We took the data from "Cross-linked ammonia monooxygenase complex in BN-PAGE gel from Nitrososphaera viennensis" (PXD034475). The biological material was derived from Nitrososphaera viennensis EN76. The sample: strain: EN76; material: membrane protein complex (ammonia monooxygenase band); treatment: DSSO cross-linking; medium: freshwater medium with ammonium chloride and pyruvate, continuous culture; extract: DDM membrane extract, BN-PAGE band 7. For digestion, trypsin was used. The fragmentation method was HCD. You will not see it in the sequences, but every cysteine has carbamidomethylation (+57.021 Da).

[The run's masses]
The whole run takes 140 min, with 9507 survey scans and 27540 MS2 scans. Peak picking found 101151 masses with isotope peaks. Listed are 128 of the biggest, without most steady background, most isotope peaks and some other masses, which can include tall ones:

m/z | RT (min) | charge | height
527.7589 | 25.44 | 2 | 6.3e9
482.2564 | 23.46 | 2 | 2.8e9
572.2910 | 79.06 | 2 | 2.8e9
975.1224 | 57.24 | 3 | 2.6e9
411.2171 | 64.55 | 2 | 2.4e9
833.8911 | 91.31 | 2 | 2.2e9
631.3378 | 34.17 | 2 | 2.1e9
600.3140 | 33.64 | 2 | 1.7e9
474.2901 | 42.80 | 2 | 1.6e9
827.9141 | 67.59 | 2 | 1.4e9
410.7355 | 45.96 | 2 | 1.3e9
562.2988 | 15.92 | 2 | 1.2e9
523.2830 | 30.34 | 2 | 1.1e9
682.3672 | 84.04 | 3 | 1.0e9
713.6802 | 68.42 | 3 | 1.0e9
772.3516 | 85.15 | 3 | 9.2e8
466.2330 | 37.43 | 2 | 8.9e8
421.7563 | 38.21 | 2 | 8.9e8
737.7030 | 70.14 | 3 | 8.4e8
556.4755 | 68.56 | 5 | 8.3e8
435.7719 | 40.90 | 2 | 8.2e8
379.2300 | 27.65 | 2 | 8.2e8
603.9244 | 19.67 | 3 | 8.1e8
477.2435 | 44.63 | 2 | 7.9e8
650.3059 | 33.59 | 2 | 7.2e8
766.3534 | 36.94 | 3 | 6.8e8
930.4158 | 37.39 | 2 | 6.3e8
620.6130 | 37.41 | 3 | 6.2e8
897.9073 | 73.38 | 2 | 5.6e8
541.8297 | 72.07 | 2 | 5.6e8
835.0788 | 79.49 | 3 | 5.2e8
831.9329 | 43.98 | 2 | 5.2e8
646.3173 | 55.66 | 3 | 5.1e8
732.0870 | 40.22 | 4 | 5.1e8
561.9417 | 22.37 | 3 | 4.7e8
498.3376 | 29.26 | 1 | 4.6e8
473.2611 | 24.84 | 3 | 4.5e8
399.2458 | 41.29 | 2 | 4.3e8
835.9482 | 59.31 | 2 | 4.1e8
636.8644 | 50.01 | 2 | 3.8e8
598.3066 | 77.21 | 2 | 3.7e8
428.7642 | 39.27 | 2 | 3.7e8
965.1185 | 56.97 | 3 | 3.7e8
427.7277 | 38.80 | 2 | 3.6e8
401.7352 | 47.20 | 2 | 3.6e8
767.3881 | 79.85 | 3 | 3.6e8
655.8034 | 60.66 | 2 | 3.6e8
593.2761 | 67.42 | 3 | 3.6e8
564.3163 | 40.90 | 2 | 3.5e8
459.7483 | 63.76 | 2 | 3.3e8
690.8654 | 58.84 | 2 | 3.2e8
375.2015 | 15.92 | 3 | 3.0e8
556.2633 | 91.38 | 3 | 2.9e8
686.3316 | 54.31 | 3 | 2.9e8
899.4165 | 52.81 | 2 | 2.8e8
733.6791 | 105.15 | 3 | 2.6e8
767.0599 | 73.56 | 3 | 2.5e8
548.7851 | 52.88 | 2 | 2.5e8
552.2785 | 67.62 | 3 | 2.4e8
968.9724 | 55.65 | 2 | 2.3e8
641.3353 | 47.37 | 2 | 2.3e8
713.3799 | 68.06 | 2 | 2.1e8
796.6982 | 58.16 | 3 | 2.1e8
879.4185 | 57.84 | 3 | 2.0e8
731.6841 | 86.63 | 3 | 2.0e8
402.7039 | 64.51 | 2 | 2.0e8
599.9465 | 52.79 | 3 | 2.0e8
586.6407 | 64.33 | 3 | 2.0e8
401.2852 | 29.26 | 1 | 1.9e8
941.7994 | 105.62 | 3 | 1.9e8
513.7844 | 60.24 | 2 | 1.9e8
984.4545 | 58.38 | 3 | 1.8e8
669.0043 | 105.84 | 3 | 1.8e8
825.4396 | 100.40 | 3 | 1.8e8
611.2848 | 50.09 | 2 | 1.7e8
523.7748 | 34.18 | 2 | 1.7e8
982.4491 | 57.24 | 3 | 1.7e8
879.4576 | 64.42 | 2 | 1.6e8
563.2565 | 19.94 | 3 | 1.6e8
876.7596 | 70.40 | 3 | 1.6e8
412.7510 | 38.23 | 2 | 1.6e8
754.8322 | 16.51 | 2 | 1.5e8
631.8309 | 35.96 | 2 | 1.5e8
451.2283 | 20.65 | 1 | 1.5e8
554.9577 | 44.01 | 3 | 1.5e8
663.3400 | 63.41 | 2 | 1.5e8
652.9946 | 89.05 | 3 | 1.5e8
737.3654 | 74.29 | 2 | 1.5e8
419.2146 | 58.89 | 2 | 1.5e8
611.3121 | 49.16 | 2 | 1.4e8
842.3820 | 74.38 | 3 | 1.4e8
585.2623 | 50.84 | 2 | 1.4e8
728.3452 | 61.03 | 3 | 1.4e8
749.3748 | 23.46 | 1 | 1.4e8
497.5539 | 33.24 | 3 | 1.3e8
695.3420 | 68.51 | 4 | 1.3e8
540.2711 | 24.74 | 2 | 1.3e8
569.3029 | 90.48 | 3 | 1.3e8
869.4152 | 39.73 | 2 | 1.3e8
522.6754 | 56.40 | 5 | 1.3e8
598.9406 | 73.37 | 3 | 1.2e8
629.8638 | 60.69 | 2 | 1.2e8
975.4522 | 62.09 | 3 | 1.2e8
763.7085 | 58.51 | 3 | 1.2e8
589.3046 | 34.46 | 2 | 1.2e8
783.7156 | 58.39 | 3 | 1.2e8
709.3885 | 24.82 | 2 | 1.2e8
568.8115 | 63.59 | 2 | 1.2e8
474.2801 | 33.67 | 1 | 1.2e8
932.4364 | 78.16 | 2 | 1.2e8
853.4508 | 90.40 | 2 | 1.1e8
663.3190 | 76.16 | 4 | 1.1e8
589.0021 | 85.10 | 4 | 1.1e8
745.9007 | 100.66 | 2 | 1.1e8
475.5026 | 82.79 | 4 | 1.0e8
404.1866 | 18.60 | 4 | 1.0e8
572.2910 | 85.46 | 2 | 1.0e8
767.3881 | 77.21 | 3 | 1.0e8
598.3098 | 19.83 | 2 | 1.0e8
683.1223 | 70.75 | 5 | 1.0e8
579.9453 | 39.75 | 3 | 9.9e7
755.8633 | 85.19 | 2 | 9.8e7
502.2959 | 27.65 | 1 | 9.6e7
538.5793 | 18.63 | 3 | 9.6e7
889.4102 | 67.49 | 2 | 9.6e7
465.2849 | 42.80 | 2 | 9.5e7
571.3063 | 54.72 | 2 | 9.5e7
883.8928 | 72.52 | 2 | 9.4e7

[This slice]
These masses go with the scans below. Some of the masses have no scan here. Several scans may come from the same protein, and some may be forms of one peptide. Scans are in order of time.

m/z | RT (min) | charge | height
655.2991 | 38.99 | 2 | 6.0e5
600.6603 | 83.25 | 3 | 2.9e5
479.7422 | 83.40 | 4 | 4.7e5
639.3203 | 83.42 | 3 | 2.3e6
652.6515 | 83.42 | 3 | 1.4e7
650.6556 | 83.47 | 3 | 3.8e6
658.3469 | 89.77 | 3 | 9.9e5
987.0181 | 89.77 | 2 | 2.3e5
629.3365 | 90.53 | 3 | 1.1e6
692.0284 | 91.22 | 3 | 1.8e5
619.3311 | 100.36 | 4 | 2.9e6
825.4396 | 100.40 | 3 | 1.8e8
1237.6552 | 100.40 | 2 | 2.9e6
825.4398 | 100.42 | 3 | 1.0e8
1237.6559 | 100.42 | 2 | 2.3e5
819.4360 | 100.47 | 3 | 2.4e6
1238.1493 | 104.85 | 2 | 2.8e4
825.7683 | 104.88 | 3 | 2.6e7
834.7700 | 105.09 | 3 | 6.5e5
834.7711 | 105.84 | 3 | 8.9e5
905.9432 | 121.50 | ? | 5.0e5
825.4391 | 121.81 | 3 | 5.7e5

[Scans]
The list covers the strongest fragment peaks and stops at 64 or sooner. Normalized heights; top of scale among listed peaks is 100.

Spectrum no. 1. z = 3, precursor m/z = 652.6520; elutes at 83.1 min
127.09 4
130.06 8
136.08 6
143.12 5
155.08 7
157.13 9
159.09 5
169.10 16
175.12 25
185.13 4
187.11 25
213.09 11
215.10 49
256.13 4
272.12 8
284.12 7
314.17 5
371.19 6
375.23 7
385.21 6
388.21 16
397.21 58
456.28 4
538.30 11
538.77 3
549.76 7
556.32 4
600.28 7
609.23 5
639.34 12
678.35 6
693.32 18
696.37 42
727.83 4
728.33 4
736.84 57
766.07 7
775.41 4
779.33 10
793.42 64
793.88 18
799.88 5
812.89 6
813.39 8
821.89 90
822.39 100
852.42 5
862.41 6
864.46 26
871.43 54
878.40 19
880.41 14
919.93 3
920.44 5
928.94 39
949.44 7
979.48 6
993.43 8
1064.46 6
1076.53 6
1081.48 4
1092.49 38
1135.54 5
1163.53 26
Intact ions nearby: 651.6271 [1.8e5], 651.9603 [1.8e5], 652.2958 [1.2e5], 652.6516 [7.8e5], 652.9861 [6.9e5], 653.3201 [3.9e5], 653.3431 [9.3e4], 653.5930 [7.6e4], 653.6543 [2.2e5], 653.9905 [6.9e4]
Candidates: no confident match

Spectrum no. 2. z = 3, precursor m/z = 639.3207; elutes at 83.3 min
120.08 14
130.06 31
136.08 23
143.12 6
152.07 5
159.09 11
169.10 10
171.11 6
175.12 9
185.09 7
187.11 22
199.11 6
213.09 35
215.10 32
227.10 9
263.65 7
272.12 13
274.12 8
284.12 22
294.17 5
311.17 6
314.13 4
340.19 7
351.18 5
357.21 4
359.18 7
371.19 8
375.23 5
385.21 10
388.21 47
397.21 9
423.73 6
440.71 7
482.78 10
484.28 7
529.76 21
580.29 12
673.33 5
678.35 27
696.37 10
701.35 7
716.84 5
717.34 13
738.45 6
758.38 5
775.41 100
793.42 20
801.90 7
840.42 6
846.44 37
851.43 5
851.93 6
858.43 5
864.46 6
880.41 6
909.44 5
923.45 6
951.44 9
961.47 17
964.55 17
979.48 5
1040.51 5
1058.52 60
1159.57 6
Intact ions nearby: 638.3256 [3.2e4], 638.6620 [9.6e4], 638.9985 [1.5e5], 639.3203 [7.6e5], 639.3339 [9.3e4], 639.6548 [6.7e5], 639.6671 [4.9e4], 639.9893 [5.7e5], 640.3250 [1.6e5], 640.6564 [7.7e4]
Candidates: unidentified

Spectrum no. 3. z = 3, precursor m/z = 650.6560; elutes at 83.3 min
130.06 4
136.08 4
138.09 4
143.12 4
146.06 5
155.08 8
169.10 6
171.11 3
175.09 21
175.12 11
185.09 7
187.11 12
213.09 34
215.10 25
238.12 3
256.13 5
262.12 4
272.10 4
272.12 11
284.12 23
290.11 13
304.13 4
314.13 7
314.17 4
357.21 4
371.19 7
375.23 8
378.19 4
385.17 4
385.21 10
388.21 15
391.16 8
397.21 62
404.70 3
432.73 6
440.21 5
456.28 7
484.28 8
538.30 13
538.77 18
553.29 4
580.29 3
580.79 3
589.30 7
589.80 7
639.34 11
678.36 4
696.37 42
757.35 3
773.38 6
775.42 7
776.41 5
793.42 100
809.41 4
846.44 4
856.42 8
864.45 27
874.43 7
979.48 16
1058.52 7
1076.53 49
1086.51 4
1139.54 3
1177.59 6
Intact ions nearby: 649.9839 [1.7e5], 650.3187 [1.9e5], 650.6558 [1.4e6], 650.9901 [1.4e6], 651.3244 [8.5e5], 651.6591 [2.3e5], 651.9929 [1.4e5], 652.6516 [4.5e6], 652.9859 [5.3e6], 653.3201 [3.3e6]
Candidates:
1) VDVGLSW(ox)TPDAPGTYTVR [moderate]
Protein: Uncharacterized protein (NVIE_016740, A0A060HS03), if the peptide is right
Annotation: [(136.08, "imm Y"), (143.12, "int. GL-CO"), (155.08, "int. PG"), (169.10, "int. AP"), (171.11, "int. GL"), (175.12, "y1"), (185.09, "int. PD-CO"), (187.11, "a2"), (213.09, "int. PD"), (215.10, "b2"), (238.12, "int. PGT-H2O"), (256.13, "int. PGT"), (262.12, "int. SW(ox)-CO"), (272.10, "int. SW(ox)-H2O"), (272.12, "int. DVG"), (284.12, "int. PDA"), (290.11, "int. SW(ox)"), (304.13, "int. W(ox)T"), (314.13, "int. TPD"), (314.17, "b3"), (357.21, "int. VGLS"), (371.19, "b4"), (375.23, "y3"), (385.17, "int. TPDA"), (385.21, "int. DVGL"), (388.21, "y7-H2O^2+"), (391.16, "int. SW(ox)T"), (397.21, "y7^2+"), (432.73, "y8^2+"), (456.28, "a5"), (484.28, "b5"), (538.30, "y4"), (538.77, "y10^2+"), (553.29, "b6-H2O"), (580.29, "y11-H2O^2+"), (580.79, "y11-H2O^2+ isotope"), (589.30, "y11^2+"), (589.80, "y11^2+ isotope"), (639.34, "y5"), (678.36, "y6-H2O"), (696.37, "y6"), (773.38, "b7"), (793.42, "y7"), (846.44, "y8-H2O"), (856.42, "b8-H2O"), (864.45, "y8"), (874.43, "b8"), (979.48, "y9"), (1058.52, "y10-H2O"), (1076.53, "y10"), (1086.51, "b10"), (1139.54, "b11-H2O"), (1177.59, "y11")]

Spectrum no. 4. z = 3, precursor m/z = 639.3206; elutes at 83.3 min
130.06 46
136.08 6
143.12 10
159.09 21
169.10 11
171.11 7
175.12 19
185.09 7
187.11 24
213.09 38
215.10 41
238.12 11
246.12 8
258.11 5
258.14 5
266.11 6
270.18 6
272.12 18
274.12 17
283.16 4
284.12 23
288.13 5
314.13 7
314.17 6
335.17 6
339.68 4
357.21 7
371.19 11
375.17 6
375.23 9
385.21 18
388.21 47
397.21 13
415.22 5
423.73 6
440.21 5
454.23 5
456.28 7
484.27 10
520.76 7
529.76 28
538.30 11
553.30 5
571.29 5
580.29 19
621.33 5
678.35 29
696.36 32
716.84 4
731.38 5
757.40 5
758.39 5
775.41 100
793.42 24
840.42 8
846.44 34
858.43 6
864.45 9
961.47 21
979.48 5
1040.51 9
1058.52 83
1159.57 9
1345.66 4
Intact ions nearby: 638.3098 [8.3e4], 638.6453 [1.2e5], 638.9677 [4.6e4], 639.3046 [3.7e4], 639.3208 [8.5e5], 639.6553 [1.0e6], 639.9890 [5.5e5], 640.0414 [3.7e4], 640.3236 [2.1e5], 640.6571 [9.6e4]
Candidates: unidentified

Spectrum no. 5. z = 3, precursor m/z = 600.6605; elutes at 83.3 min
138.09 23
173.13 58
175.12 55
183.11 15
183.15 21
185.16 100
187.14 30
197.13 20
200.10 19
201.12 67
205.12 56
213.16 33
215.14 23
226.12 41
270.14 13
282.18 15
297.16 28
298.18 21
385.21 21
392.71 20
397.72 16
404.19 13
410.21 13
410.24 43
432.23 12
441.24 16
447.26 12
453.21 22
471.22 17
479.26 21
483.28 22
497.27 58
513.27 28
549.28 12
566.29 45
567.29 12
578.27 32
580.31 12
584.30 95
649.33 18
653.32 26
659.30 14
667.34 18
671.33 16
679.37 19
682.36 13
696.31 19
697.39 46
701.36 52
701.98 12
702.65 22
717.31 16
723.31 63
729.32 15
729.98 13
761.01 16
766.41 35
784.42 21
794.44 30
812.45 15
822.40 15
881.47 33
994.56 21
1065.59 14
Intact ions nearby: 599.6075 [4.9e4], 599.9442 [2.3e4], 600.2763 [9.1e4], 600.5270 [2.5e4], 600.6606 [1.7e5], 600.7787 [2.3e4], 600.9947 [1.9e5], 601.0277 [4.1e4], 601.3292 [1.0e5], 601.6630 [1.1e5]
Candidates:
1) ISSPQALSPIAQSTITVS [very high]
Protein: Uncharacterized protein (NVIE_016740, A0A060HS03)
Annotation: [(173.13, "a2"), (183.11, "b2-H2O"), (201.12, "b2"), (205.12, "y2"), (270.14, "b3-H2O"), (282.18, "int. PIA"), (297.16, "int. PQA"), (298.18, "int. LSP"), (385.21, "b4"), (410.24, "int. PQAL"), (497.27, "int. PQALS"), (513.27, "b5"), (566.29, "b6-H2O"), (584.30, "b6"), (679.37, "b7-H2O"), (697.39, "b7"), (766.41, "b8-H2O"), (784.42, "b8"), (881.47, "b9"), (994.56, "b10"), (1065.59, "b11")]

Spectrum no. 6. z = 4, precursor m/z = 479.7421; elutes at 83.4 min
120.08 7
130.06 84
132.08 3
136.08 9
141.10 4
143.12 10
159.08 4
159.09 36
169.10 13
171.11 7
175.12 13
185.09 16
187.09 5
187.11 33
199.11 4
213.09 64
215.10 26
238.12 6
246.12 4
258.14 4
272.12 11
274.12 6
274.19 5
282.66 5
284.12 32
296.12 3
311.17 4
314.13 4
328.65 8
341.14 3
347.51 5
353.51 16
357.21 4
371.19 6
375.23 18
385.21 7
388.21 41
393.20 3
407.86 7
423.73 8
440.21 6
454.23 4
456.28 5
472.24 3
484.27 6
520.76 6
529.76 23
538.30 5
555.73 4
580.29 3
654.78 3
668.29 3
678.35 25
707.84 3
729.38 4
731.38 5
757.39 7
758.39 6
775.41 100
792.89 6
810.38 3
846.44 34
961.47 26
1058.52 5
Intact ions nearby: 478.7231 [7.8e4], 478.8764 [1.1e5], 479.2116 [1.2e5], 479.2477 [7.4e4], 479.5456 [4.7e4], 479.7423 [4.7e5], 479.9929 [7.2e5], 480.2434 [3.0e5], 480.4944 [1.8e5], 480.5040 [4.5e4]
Candidates:
1) VDVGLSWTPDAPGT(-h2o)YTVR [high]
Protein: Uncharacterized protein (NVIE_016740, A0A060HS03)
Annotation: [(136.08, "imm Y"), (141.10, "int. AP-CO"), (143.12, "int. GL-CO"), (159.09, "imm W"), (169.10, "int. AP"), (171.11, "int. GL"), (175.12, "y1"), (185.09, "int. PD-CO"), (187.11, "a2"), (199.11, "int. TP"), (213.09, "int. PD"), (215.10, "b2"), (238.12, "int. PGT(-h2o)"), (246.12, "int. SW-CO"), (258.14, "int. GLS"), (272.12, "int. DVG"), (274.12, "int. SW"), (274.19, "y2"), (284.12, "int. PDA"), (296.12, "int. TPD-H2O"), (311.17, "y5^2+"), (314.13, "int. TPD"), (341.14, "int. DAPG"), (357.21, "int. VGLS"), (371.19, "b4"), (375.23, "y3"), (385.21, "int. DVGL"), (388.21, "y7^2+"), (423.73, "y8^2+"), (456.28, "a5"), (472.24, "y9-H2O^2+"), (484.27, "b5"), (520.76, "y10-H2O^2+"), (529.76, "y10^2+"), (538.30, "y4"), (580.29, "y11^2+"), (678.35, "y6"), (707.84, "y13-H2O^2+"), (758.39, "y7-NH3"), (775.41, "y7"), (792.89, "y15-H2O^2+"), (846.44, "y8"), (961.47, "y9"), (1058.52, "y10")]

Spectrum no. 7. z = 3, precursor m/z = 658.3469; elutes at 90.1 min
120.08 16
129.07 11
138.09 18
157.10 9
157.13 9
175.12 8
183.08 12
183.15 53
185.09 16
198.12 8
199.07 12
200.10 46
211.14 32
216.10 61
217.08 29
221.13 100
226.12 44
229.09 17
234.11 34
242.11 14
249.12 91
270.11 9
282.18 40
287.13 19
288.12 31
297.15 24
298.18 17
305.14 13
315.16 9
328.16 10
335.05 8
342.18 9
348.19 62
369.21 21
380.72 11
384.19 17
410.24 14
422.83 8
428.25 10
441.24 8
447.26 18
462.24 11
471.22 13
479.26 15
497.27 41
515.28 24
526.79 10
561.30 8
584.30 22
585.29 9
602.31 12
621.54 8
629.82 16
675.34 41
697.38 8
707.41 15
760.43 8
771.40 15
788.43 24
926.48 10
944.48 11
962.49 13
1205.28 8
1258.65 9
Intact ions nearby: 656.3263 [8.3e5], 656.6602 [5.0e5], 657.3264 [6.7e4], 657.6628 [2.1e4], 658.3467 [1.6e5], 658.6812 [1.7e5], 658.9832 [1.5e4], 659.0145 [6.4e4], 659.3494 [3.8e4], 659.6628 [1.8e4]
Candidates:
1) TFVVNNISSPQALSPIAQS [very high]
Protein: Uncharacterized protein (NVIE_016740, A0A060HS03)
Annotation: [(120.08, "imm F"), (157.10, "int. SP-CO"), (183.15, "int. PI-CO"), (185.09, "int. SP"), (198.12, "int. PQ-CO"), (200.10, "int. QA"), (211.14, "int. PI"), (216.10, "y2-H2O"), (217.08, "y2-NH3"), (221.13, "a2"), (226.12, "int. PQ"), (229.09, "int. NN"), (234.11, "y2"), (249.12, "b2"), (282.18, "int. PIA"), (287.13, "y3-H2O"), (288.12, "y3-NH3"), (297.15, "int. PQA"), (298.18, "int. LSP"), (305.14, "y3"), (315.16, "int. NIS"), (328.16, "int. VNN"), (342.18, "int. NNI"), (348.19, "b3"), (369.21, "int. ALSP"), (384.19, "int. SPQA"), (410.24, "int. PQAL"), (441.24, "int. VNNI"), (447.26, "b4"), (497.27, "y5-H2O"), (515.28, "y5"), (561.30, "b5"), (584.30, "y6-H2O"), (602.31, "y6"), (675.34, "b6"), (697.38, "y7-H2O"), (760.43, "a7"), (771.40, "b7-NH3"), (788.43, "b7"), (944.48, "b9-H2O"), (962.49, "b9")]

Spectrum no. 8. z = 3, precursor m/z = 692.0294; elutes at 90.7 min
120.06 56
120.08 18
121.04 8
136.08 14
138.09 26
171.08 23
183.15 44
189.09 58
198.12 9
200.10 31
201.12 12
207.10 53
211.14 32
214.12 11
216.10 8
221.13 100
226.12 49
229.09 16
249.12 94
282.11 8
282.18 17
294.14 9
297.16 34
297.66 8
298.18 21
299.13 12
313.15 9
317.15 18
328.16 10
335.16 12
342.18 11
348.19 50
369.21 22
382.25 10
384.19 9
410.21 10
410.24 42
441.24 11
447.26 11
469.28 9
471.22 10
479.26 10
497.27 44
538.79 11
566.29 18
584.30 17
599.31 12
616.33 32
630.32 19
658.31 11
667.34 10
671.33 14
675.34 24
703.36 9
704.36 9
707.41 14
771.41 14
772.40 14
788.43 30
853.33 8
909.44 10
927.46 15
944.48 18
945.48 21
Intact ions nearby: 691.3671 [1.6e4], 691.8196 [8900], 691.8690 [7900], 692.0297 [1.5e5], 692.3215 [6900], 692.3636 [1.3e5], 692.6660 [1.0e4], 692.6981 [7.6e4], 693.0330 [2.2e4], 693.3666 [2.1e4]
Relative to scan 7, the neutral mass is about 101.05 Da heavier. Recurring here: that scan's b2, b3, b4, b6 and b7. Moved by the same mass: scan 7's y2 to 335.16 (y3 here), y5 to 616.33 (y6 here), y6 to 703.36 (y7 here).
Candidates:
1) TFVVNNISSPQALSPIAQST [very high]
Protein: Uncharacterized protein (NVIE_016740, A0A060HS03)
Annotation: [(120.06, "y1"), (120.08, "imm F"), (183.15, "int. PI-CO"), (189.09, "y2-H2O"), (198.12, "int. PQ-CO"), (200.10, "int. QA"), (201.12, "int. IS"), (207.10, "y2"), (211.14, "int. PI"), (214.12, "int. VN"), (216.10, "int. QS"), (221.13, "a2"), (226.12, "int. PQ"), (229.09, "int. NN"), (249.12, "b2"), (282.18, "int. PIA"), (297.16, "int. PQA"), (298.18, "int. LSP"), (313.15, "int. SPQ"), (317.15, "y3-H2O"), (328.16, "int. VNN"), (335.16, "y3"), (342.18, "int. NNI"), (348.19, "b3"), (369.21, "int. ALSP"), (384.19, "int. SPQA"), (410.24, "int. PQAL"), (441.24, "int. VNNI"), (447.26, "b4"), (497.27, "int. PQALS"), (616.33, "y6"), (658.31, "b6-NH3"), (675.34, "b6"), (703.36, "y7"), (771.41, "b7-NH3"), (788.43, "b7"), (944.48, "b9-H2O"), (945.48, "b9-H2O isotope")]

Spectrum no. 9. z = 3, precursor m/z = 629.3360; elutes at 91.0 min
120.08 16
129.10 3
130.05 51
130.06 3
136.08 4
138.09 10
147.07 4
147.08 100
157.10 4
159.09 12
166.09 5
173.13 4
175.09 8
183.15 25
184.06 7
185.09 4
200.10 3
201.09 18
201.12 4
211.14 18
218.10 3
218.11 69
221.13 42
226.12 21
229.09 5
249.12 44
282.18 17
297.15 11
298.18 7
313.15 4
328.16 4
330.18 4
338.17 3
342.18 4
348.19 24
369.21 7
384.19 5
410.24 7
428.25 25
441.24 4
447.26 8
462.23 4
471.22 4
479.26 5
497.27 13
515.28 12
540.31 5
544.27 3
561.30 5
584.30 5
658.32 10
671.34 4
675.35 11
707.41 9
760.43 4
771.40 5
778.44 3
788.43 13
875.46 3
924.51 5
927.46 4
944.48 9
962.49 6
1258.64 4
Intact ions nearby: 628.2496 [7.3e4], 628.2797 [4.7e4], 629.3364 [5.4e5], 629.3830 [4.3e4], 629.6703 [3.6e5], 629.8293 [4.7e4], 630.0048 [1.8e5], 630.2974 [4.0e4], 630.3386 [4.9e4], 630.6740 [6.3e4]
Relative to scan 7, the neutral mass is about 87.03 Da lighter. The peaks in common include scan 7's b2, b3, b4, b5, b6, b7 and b9. Shifted by that mass: that scan's y2 to 147.08 (y1 here), y3 to 218.11 (y2 here), y5 to 428.25 (y4 here), y6 to 515.28 (y5 here).
Candidates:
1) TFVVNNISSPQALSPIAQ [very high]
Protein: Uncharacterized protein (NVIE_016740, A0A060HS03)
Annotation: [(120.08, "imm F"), (130.05, "y1-NH3"), (147.08, "y1"), (157.10, "int. SP-CO"), (173.13, "int. IS-CO"), (183.15, "int. PI-CO"), (185.09, "int. SP"), (200.10, "y2-H2O"), (201.09, "y2-NH3"), (201.12, "int. IS"), (211.14, "int. PI"), (218.11, "y2"), (221.13, "a2"), (226.12, "int. PQ"), (229.09, "int. NN"), (249.12, "b2"), (282.18, "int. PIA"), (297.15, "int. PQA"), (298.18, "int. LSP"), (313.15, "int. SPQ"), (328.16, "int. VNN"), (330.18, "b3-H2O"), (342.18, "int. NNI"), (348.19, "b3"), (369.21, "int. ALSP"), (384.19, "int. SPQA"), (410.24, "y4-H2O"), (428.25, "y4"), (441.24, "int. VNNI"), (447.26, "b4"), (497.27, "y5-H2O"), (515.28, "y5"), (544.27, "b5-NH3"), (561.30, "b5"), (658.32, "b6-NH3"), (675.35, "b6"), (760.43, "a7"), (771.40, "b7-NH3"), (788.43, "b7"), (875.46, "b8"), (924.51, "y9"), (944.48, "b9-H2O"), (962.49, "b9"), (1258.64, "b12")]

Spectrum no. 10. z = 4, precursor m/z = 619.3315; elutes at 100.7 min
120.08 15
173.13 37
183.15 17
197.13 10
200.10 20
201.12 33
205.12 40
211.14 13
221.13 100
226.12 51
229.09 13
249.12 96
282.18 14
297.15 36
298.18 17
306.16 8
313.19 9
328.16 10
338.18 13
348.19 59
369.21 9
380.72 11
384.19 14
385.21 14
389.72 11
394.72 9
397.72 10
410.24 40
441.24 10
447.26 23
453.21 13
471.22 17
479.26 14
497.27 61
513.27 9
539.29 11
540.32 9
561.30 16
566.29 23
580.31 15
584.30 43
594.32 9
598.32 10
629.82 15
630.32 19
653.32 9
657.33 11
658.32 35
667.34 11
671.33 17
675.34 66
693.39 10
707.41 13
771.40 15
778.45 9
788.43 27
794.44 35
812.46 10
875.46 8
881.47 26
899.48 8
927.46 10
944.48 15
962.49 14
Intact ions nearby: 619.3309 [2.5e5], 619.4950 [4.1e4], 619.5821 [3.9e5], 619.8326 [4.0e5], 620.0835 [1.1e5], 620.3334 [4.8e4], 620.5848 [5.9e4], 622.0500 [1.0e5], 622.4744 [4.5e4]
Relative to scan 8, the neutral mass is about 400.23 Da heavier. Shared peaks include that scan's b2, b3, b4, b6 and b7.
Candidates:
1) TFVVNNISSPQALSPIAQSTITVS [high]
Protein: Uncharacterized protein (NVIE_016740, A0A060HS03)
Annotation: [(120.08, "imm F"), (205.12, "y2"), (221.13, "a2"), (249.12, "b2"), (282.18, "int. PIA"), (297.15, "int. PQA"), (298.18, "int. LSP"), (306.16, "y3"), (313.19, "int. VVN"), (328.16, "int. VNN"), (348.19, "b3"), (369.21, "int. ALSP"), (384.19, "int. SPQA"), (385.21, "int. ISSP"), (410.24, "int. PQAL"), (441.24, "int. VNNI"), (447.26, "b4"), (497.27, "int. PQALS"), (561.30, "b5"), (598.32, "int. PIAQST"), (657.33, "b6-H2O"), (658.32, "b6-NH3"), (675.34, "b6"), (771.40, "b7-NH3"), (788.43, "b7"), (875.46, "b8"), (944.48, "b9-H2O"), (962.49, "b9")]

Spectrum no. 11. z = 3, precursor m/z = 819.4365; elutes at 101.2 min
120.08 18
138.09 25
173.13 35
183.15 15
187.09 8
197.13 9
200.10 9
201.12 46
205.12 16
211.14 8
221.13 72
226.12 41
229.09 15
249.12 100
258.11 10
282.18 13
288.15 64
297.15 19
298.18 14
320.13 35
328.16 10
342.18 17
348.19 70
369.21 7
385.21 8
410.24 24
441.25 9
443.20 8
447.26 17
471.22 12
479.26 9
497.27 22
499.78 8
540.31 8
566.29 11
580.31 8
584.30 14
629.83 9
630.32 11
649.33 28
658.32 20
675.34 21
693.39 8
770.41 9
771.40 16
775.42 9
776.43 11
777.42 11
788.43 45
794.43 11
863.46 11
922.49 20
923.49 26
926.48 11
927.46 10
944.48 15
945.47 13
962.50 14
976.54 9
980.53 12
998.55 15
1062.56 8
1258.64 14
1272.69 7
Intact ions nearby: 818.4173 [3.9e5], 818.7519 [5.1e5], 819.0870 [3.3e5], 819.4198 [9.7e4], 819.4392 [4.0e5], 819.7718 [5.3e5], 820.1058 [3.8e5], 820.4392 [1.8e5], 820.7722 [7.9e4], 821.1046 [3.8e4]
Candidates: none found

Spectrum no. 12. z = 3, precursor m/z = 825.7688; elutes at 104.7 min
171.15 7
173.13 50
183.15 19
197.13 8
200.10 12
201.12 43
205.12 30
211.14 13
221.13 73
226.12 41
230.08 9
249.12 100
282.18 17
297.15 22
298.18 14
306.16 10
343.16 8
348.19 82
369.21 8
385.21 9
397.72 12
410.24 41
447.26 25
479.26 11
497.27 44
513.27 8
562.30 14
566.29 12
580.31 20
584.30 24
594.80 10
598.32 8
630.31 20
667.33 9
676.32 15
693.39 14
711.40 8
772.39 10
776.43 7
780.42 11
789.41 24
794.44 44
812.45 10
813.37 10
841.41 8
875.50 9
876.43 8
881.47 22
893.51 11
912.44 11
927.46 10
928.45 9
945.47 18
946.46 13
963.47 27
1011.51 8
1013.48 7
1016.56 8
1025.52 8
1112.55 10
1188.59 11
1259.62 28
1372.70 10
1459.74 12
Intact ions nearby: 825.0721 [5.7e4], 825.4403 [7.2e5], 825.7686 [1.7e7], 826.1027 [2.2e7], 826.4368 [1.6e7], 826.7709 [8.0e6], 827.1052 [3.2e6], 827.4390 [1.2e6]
Compared with scan 10, the neutral mass is about 0.99 Da heavier. Recurring here: scan 10's b2, b3, b4, y2 and y3. Moved by the same mass: that scan's b6 to 676.32, b7 to 789.41, b9 to 963.47.
Candidates:
1) TFVVN(deam)NISSPQALSPIAQSTITVS [high]
2) TFVVNN(deam)ISSPQALSPIAQSTITVS [very low]
Protein: Uncharacterized protein (NVIE_016740, A0A060HS03)
Annotation for the first candidate: [(173.13, "int. IS-CO"), (183.15, "int. PI-CO"), (200.10, "int. QA"), (201.12, "int. IS"), (205.12, "y2"), (211.14, "int. PI"), (221.13, "a2"), (226.12, "int. PQ"), (230.08, "int. N(deam)N"), (249.12, "b2"), (282.18, "int. PIA"), (297.15, "int. PQA"), (298.18, "int. LSP"), (306.16, "y3"), (343.16, "int. N(deam)NI"), (348.19, "b3"), (369.21, "int. ALSP"), (385.21, "int. ISSP"), (410.24, "int. PQAL"), (447.26, "b4"), (497.27, "int. PQALS"), (676.32, "b6"), (772.39, "b7-NH3"), (789.41, "b7"), (945.47, "b9-H2O"), (946.46, "b9-NH3"), (963.47, "b9"), (1016.56, "y10"), (1188.59, "b11"), (1259.62, "b12"), (1372.70, "b13"), (1459.74, "b14")]

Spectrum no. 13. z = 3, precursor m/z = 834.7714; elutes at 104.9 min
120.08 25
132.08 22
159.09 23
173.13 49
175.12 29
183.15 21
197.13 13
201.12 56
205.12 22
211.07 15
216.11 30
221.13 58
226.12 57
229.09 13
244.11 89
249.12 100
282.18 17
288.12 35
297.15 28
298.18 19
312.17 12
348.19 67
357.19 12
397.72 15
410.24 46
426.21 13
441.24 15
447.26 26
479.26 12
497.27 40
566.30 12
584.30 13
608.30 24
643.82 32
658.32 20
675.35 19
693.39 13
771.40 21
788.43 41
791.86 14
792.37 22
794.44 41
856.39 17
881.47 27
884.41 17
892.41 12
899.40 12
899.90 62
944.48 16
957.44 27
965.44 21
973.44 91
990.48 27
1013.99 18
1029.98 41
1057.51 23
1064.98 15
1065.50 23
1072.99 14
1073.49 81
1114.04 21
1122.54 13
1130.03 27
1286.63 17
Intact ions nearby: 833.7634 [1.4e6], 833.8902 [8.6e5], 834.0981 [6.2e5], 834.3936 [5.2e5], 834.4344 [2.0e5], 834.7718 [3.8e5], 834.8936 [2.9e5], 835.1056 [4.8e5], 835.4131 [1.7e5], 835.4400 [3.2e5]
Candidates:
1) TFVVNNIS(fo)SPQALSPIAQSTITVS [very low]
2) TFVVNNISS(fo)PQALSPIAQSTITVS [very low]
Protein: Uncharacterized protein (NVIE_016740, A0A060HS03), if the peptide is right
Annotation for the first candidate: [(120.08, "imm F"), (205.12, "y2"), (221.13, "a2"), (249.12, "b2"), (282.18, "int. PIA"), (297.15, "int. PQA"), (298.18, "int. LSP"), (348.19, "b3"), (410.24, "int. PQAL"), (441.24, "int. VNNI"), (447.26, "b4"), (497.27, "int. PQALS"), (658.32, "b6-NH3"), (675.35, "b6"), (771.40, "b7-NH3"), (788.43, "b7"), (990.48, "b9"), (1286.63, "b12")]

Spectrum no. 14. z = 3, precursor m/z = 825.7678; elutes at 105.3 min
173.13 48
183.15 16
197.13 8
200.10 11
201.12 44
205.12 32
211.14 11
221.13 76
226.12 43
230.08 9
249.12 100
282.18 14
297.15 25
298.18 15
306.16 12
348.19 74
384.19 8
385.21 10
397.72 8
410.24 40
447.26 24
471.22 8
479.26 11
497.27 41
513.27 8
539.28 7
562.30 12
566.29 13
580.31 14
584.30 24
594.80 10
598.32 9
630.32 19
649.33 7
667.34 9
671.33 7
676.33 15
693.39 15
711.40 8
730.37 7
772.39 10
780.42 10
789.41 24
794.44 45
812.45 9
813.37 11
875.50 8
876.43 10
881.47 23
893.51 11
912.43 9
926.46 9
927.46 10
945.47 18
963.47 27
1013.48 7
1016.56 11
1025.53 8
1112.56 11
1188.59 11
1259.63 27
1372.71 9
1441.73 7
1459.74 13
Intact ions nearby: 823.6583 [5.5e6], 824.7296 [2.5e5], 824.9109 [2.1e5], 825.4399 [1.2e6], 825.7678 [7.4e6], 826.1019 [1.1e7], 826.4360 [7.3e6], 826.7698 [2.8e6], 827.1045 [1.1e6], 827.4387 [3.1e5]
The same precursor as scan 12. Shared peaks include that scan's b9, b11, b12, b13, b14, y2, y3 and y10.
Candidates:
1) TFVVN(deam)NISSPQALSPIAQSTITVS [low]
2) TFVVNN(deam)ISSPQALSPIAQSTITVS [very low]
Protein: Uncharacterized protein (NVIE_016740, A0A060HS03)
Annotation for the first candidate: [(173.13, "int. IS-CO"), (183.15, "int. PI-CO"), (200.10, "int. QA"), (201.12, "int. IS"), (205.12, "y2"), (211.14, "int. PI"), (221.13, "a2"), (226.12, "int. PQ"), (230.08, "int. N(deam)N"), (249.12, "b2"), (282.18, "int. PIA"), (297.15, "int. PQA"), (298.18, "int. LSP"), (306.16, "y3"), (348.19, "b3"), (384.19, "int. SPQA"), (385.21, "int. ISSP"), (410.24, "int. PQAL"), (447.26, "b4"), (497.27, "int. PQALS"), (676.33, "b6"), (772.39, "b7-NH3"), (789.41, "b7"), (945.47, "b9-H2O"), (963.47, "b9"), (1016.56, "y10"), (1188.59, "b11"), (1259.63, "b12"), (1372.71, "b13"), (1441.73, "b14-H2O"), (1459.74, "b14")]

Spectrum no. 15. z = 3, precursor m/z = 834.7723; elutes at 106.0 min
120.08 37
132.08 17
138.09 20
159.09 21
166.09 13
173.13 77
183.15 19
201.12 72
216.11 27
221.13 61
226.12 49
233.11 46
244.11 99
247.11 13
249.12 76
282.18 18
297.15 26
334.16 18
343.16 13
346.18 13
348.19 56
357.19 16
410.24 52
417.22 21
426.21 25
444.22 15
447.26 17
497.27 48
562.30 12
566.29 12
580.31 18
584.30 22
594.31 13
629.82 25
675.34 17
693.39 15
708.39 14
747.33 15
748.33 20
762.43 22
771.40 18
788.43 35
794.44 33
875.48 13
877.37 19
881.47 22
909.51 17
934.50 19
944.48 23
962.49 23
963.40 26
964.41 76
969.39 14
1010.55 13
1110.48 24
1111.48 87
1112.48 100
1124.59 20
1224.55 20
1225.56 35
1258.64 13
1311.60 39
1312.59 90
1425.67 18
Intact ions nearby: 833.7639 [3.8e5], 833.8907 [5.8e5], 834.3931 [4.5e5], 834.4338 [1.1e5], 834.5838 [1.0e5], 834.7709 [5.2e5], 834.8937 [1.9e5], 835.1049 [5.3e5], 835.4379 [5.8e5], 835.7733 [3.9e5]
Candidates:
1) TFVVNNISSPQALSPIAQSTITVS(fo) [very low]
Protein: Uncharacterized protein (NVIE_016740, A0A060HS03), if the peptide is right
Annotation: [(120.08, "imm F"), (221.13, "a2"), (233.11, "y2"), (249.12, "b2"), (282.18, "int. PIA"), (297.15, "int. PQA"), (334.16, "y3"), (348.19, "b3"), (410.24, "int. PQAL"), (447.26, "b4"), (497.27, "int. PQALS"), (675.34, "b6"), (771.40, "b7-NH3"), (788.43, "b7"), (934.50, "a9"), (944.48, "b9-H2O"), (962.49, "b9"), (1258.64, "b12")]

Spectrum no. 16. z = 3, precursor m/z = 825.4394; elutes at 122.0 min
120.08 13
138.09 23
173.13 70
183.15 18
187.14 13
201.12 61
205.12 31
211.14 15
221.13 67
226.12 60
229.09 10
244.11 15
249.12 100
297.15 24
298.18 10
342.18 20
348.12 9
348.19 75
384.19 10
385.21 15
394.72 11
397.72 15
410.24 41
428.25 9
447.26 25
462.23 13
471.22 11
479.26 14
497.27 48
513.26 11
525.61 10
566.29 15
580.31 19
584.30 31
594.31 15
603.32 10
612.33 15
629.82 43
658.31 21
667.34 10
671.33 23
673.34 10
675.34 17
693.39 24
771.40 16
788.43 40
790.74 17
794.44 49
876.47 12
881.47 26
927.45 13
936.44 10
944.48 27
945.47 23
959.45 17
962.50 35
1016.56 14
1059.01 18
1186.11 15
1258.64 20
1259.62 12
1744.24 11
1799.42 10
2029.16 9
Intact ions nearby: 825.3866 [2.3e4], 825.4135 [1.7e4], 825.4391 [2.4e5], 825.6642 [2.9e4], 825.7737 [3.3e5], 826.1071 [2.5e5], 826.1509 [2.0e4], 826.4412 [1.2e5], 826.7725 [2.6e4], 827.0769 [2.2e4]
The same neutral mass as scan 10, at another charge, but 21 min later. Shared peaks include that scan's b2, b3, b4, b6, b7 and y2.
Candidates:
1) TFVVNNISSPQALSPIAQSTITVS [high]
Protein: Uncharacterized protein (NVIE_016740, A0A060HS03)
Annotation: [(120.08, "imm F"), (205.12, "y2"), (221.13, "a2"), (249.12, "b2"), (297.15, "int. PQA"), (298.18, "int. LSP"), (342.18, "int. NNI"), (348.19, "b3"), (384.19, "int. SPQA"), (385.21, "int. ISSP"), (410.24, "int. PQAL"), (447.26, "b4"), (497.27, "int. PQALS"), (658.31, "b6-NH3"), (675.34, "b6"), (771.40, "b7-NH3"), (788.43, "b7"), (944.48, "b9-H2O"), (1016.56, "y10"), (1258.64, "b12")]

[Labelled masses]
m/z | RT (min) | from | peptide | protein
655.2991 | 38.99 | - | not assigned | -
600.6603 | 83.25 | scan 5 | ISSPQALSPIAQSTITVS | Uncharacterized protein (A0A060HS03)
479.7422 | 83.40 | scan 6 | VDVGLSWTPDAPGT(-h2o)YTVR | Uncharacterized protein (A0A060HS03)
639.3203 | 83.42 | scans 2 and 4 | not assigned | -
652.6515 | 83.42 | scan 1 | not assigned | -
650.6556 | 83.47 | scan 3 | VDVGLSW(ox)TPDAPGTYTVR (uncertain) | Uncharacterized protein (A0A060HS03), if the peptide is right
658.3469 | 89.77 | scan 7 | TFVVNNISSPQALSPIAQS | Uncharacterized protein (A0A060HS03)
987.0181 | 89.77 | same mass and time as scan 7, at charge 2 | TFVVNNISSPQALSPIAQS | Uncharacterized protein (A0A060HS03)
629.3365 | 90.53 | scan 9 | TFVVNNISSPQALSPIAQ | Uncharacterized protein (A0A060HS03)
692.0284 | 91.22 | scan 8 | TFVVNNISSPQALSPIAQST | Uncharacterized protein (A0A060HS03)
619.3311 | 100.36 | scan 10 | TFVVNNISSPQALSPIAQSTITVS | Uncharacterized protein (A0A060HS03)
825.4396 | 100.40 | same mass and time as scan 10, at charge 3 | TFVVNNISSPQALSPIAQSTITVS | Uncharacterized protein (A0A060HS03)
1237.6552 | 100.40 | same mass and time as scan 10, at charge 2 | TFVVNNISSPQALSPIAQSTITVS | Uncharacterized protein (A0A060HS03)
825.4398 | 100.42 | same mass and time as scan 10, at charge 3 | TFVVNNISSPQALSPIAQSTITVS | Uncharacterized protein (A0A060HS03)
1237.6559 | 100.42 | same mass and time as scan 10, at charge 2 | TFVVNNISSPQALSPIAQSTITVS | Uncharacterized protein (A0A060HS03)
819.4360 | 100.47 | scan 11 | not assigned | -
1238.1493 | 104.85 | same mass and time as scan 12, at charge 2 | TFVVN(deam)NISSPQALSPIAQSTITVS (site uncertain) | Uncharacterized protein (A0A060HS03)
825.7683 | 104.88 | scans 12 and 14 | TFVVN(deam)NISSPQALSPIAQSTITVS (site uncertain) | Uncharacterized protein (A0A060HS03)
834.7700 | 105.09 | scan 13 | TFVVNNIS(fo)SPQALSPIAQSTITVS (only a guess) | Uncharacterized protein (A0A060HS03), if the peptide is right
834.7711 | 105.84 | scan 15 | TFVVNNISSPQALSPIAQSTITVS(fo) (only a guess) | Uncharacterized protein (A0A060HS03), if the peptide is right
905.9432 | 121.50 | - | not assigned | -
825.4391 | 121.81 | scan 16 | TFVVNNISSPQALSPIAQSTITVS | Uncharacterized protein (A0A060HS03)

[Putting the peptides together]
- Scans 5, 6, 7, 8, 9, 10, 12, 14 and 16: 6 peptides of Uncharacterized protein (NVIE_016740, A0A060HS03). These scans cover residues 1161-1202 of its 1202 residues. Scans 3, 13 and 15 may belong here too.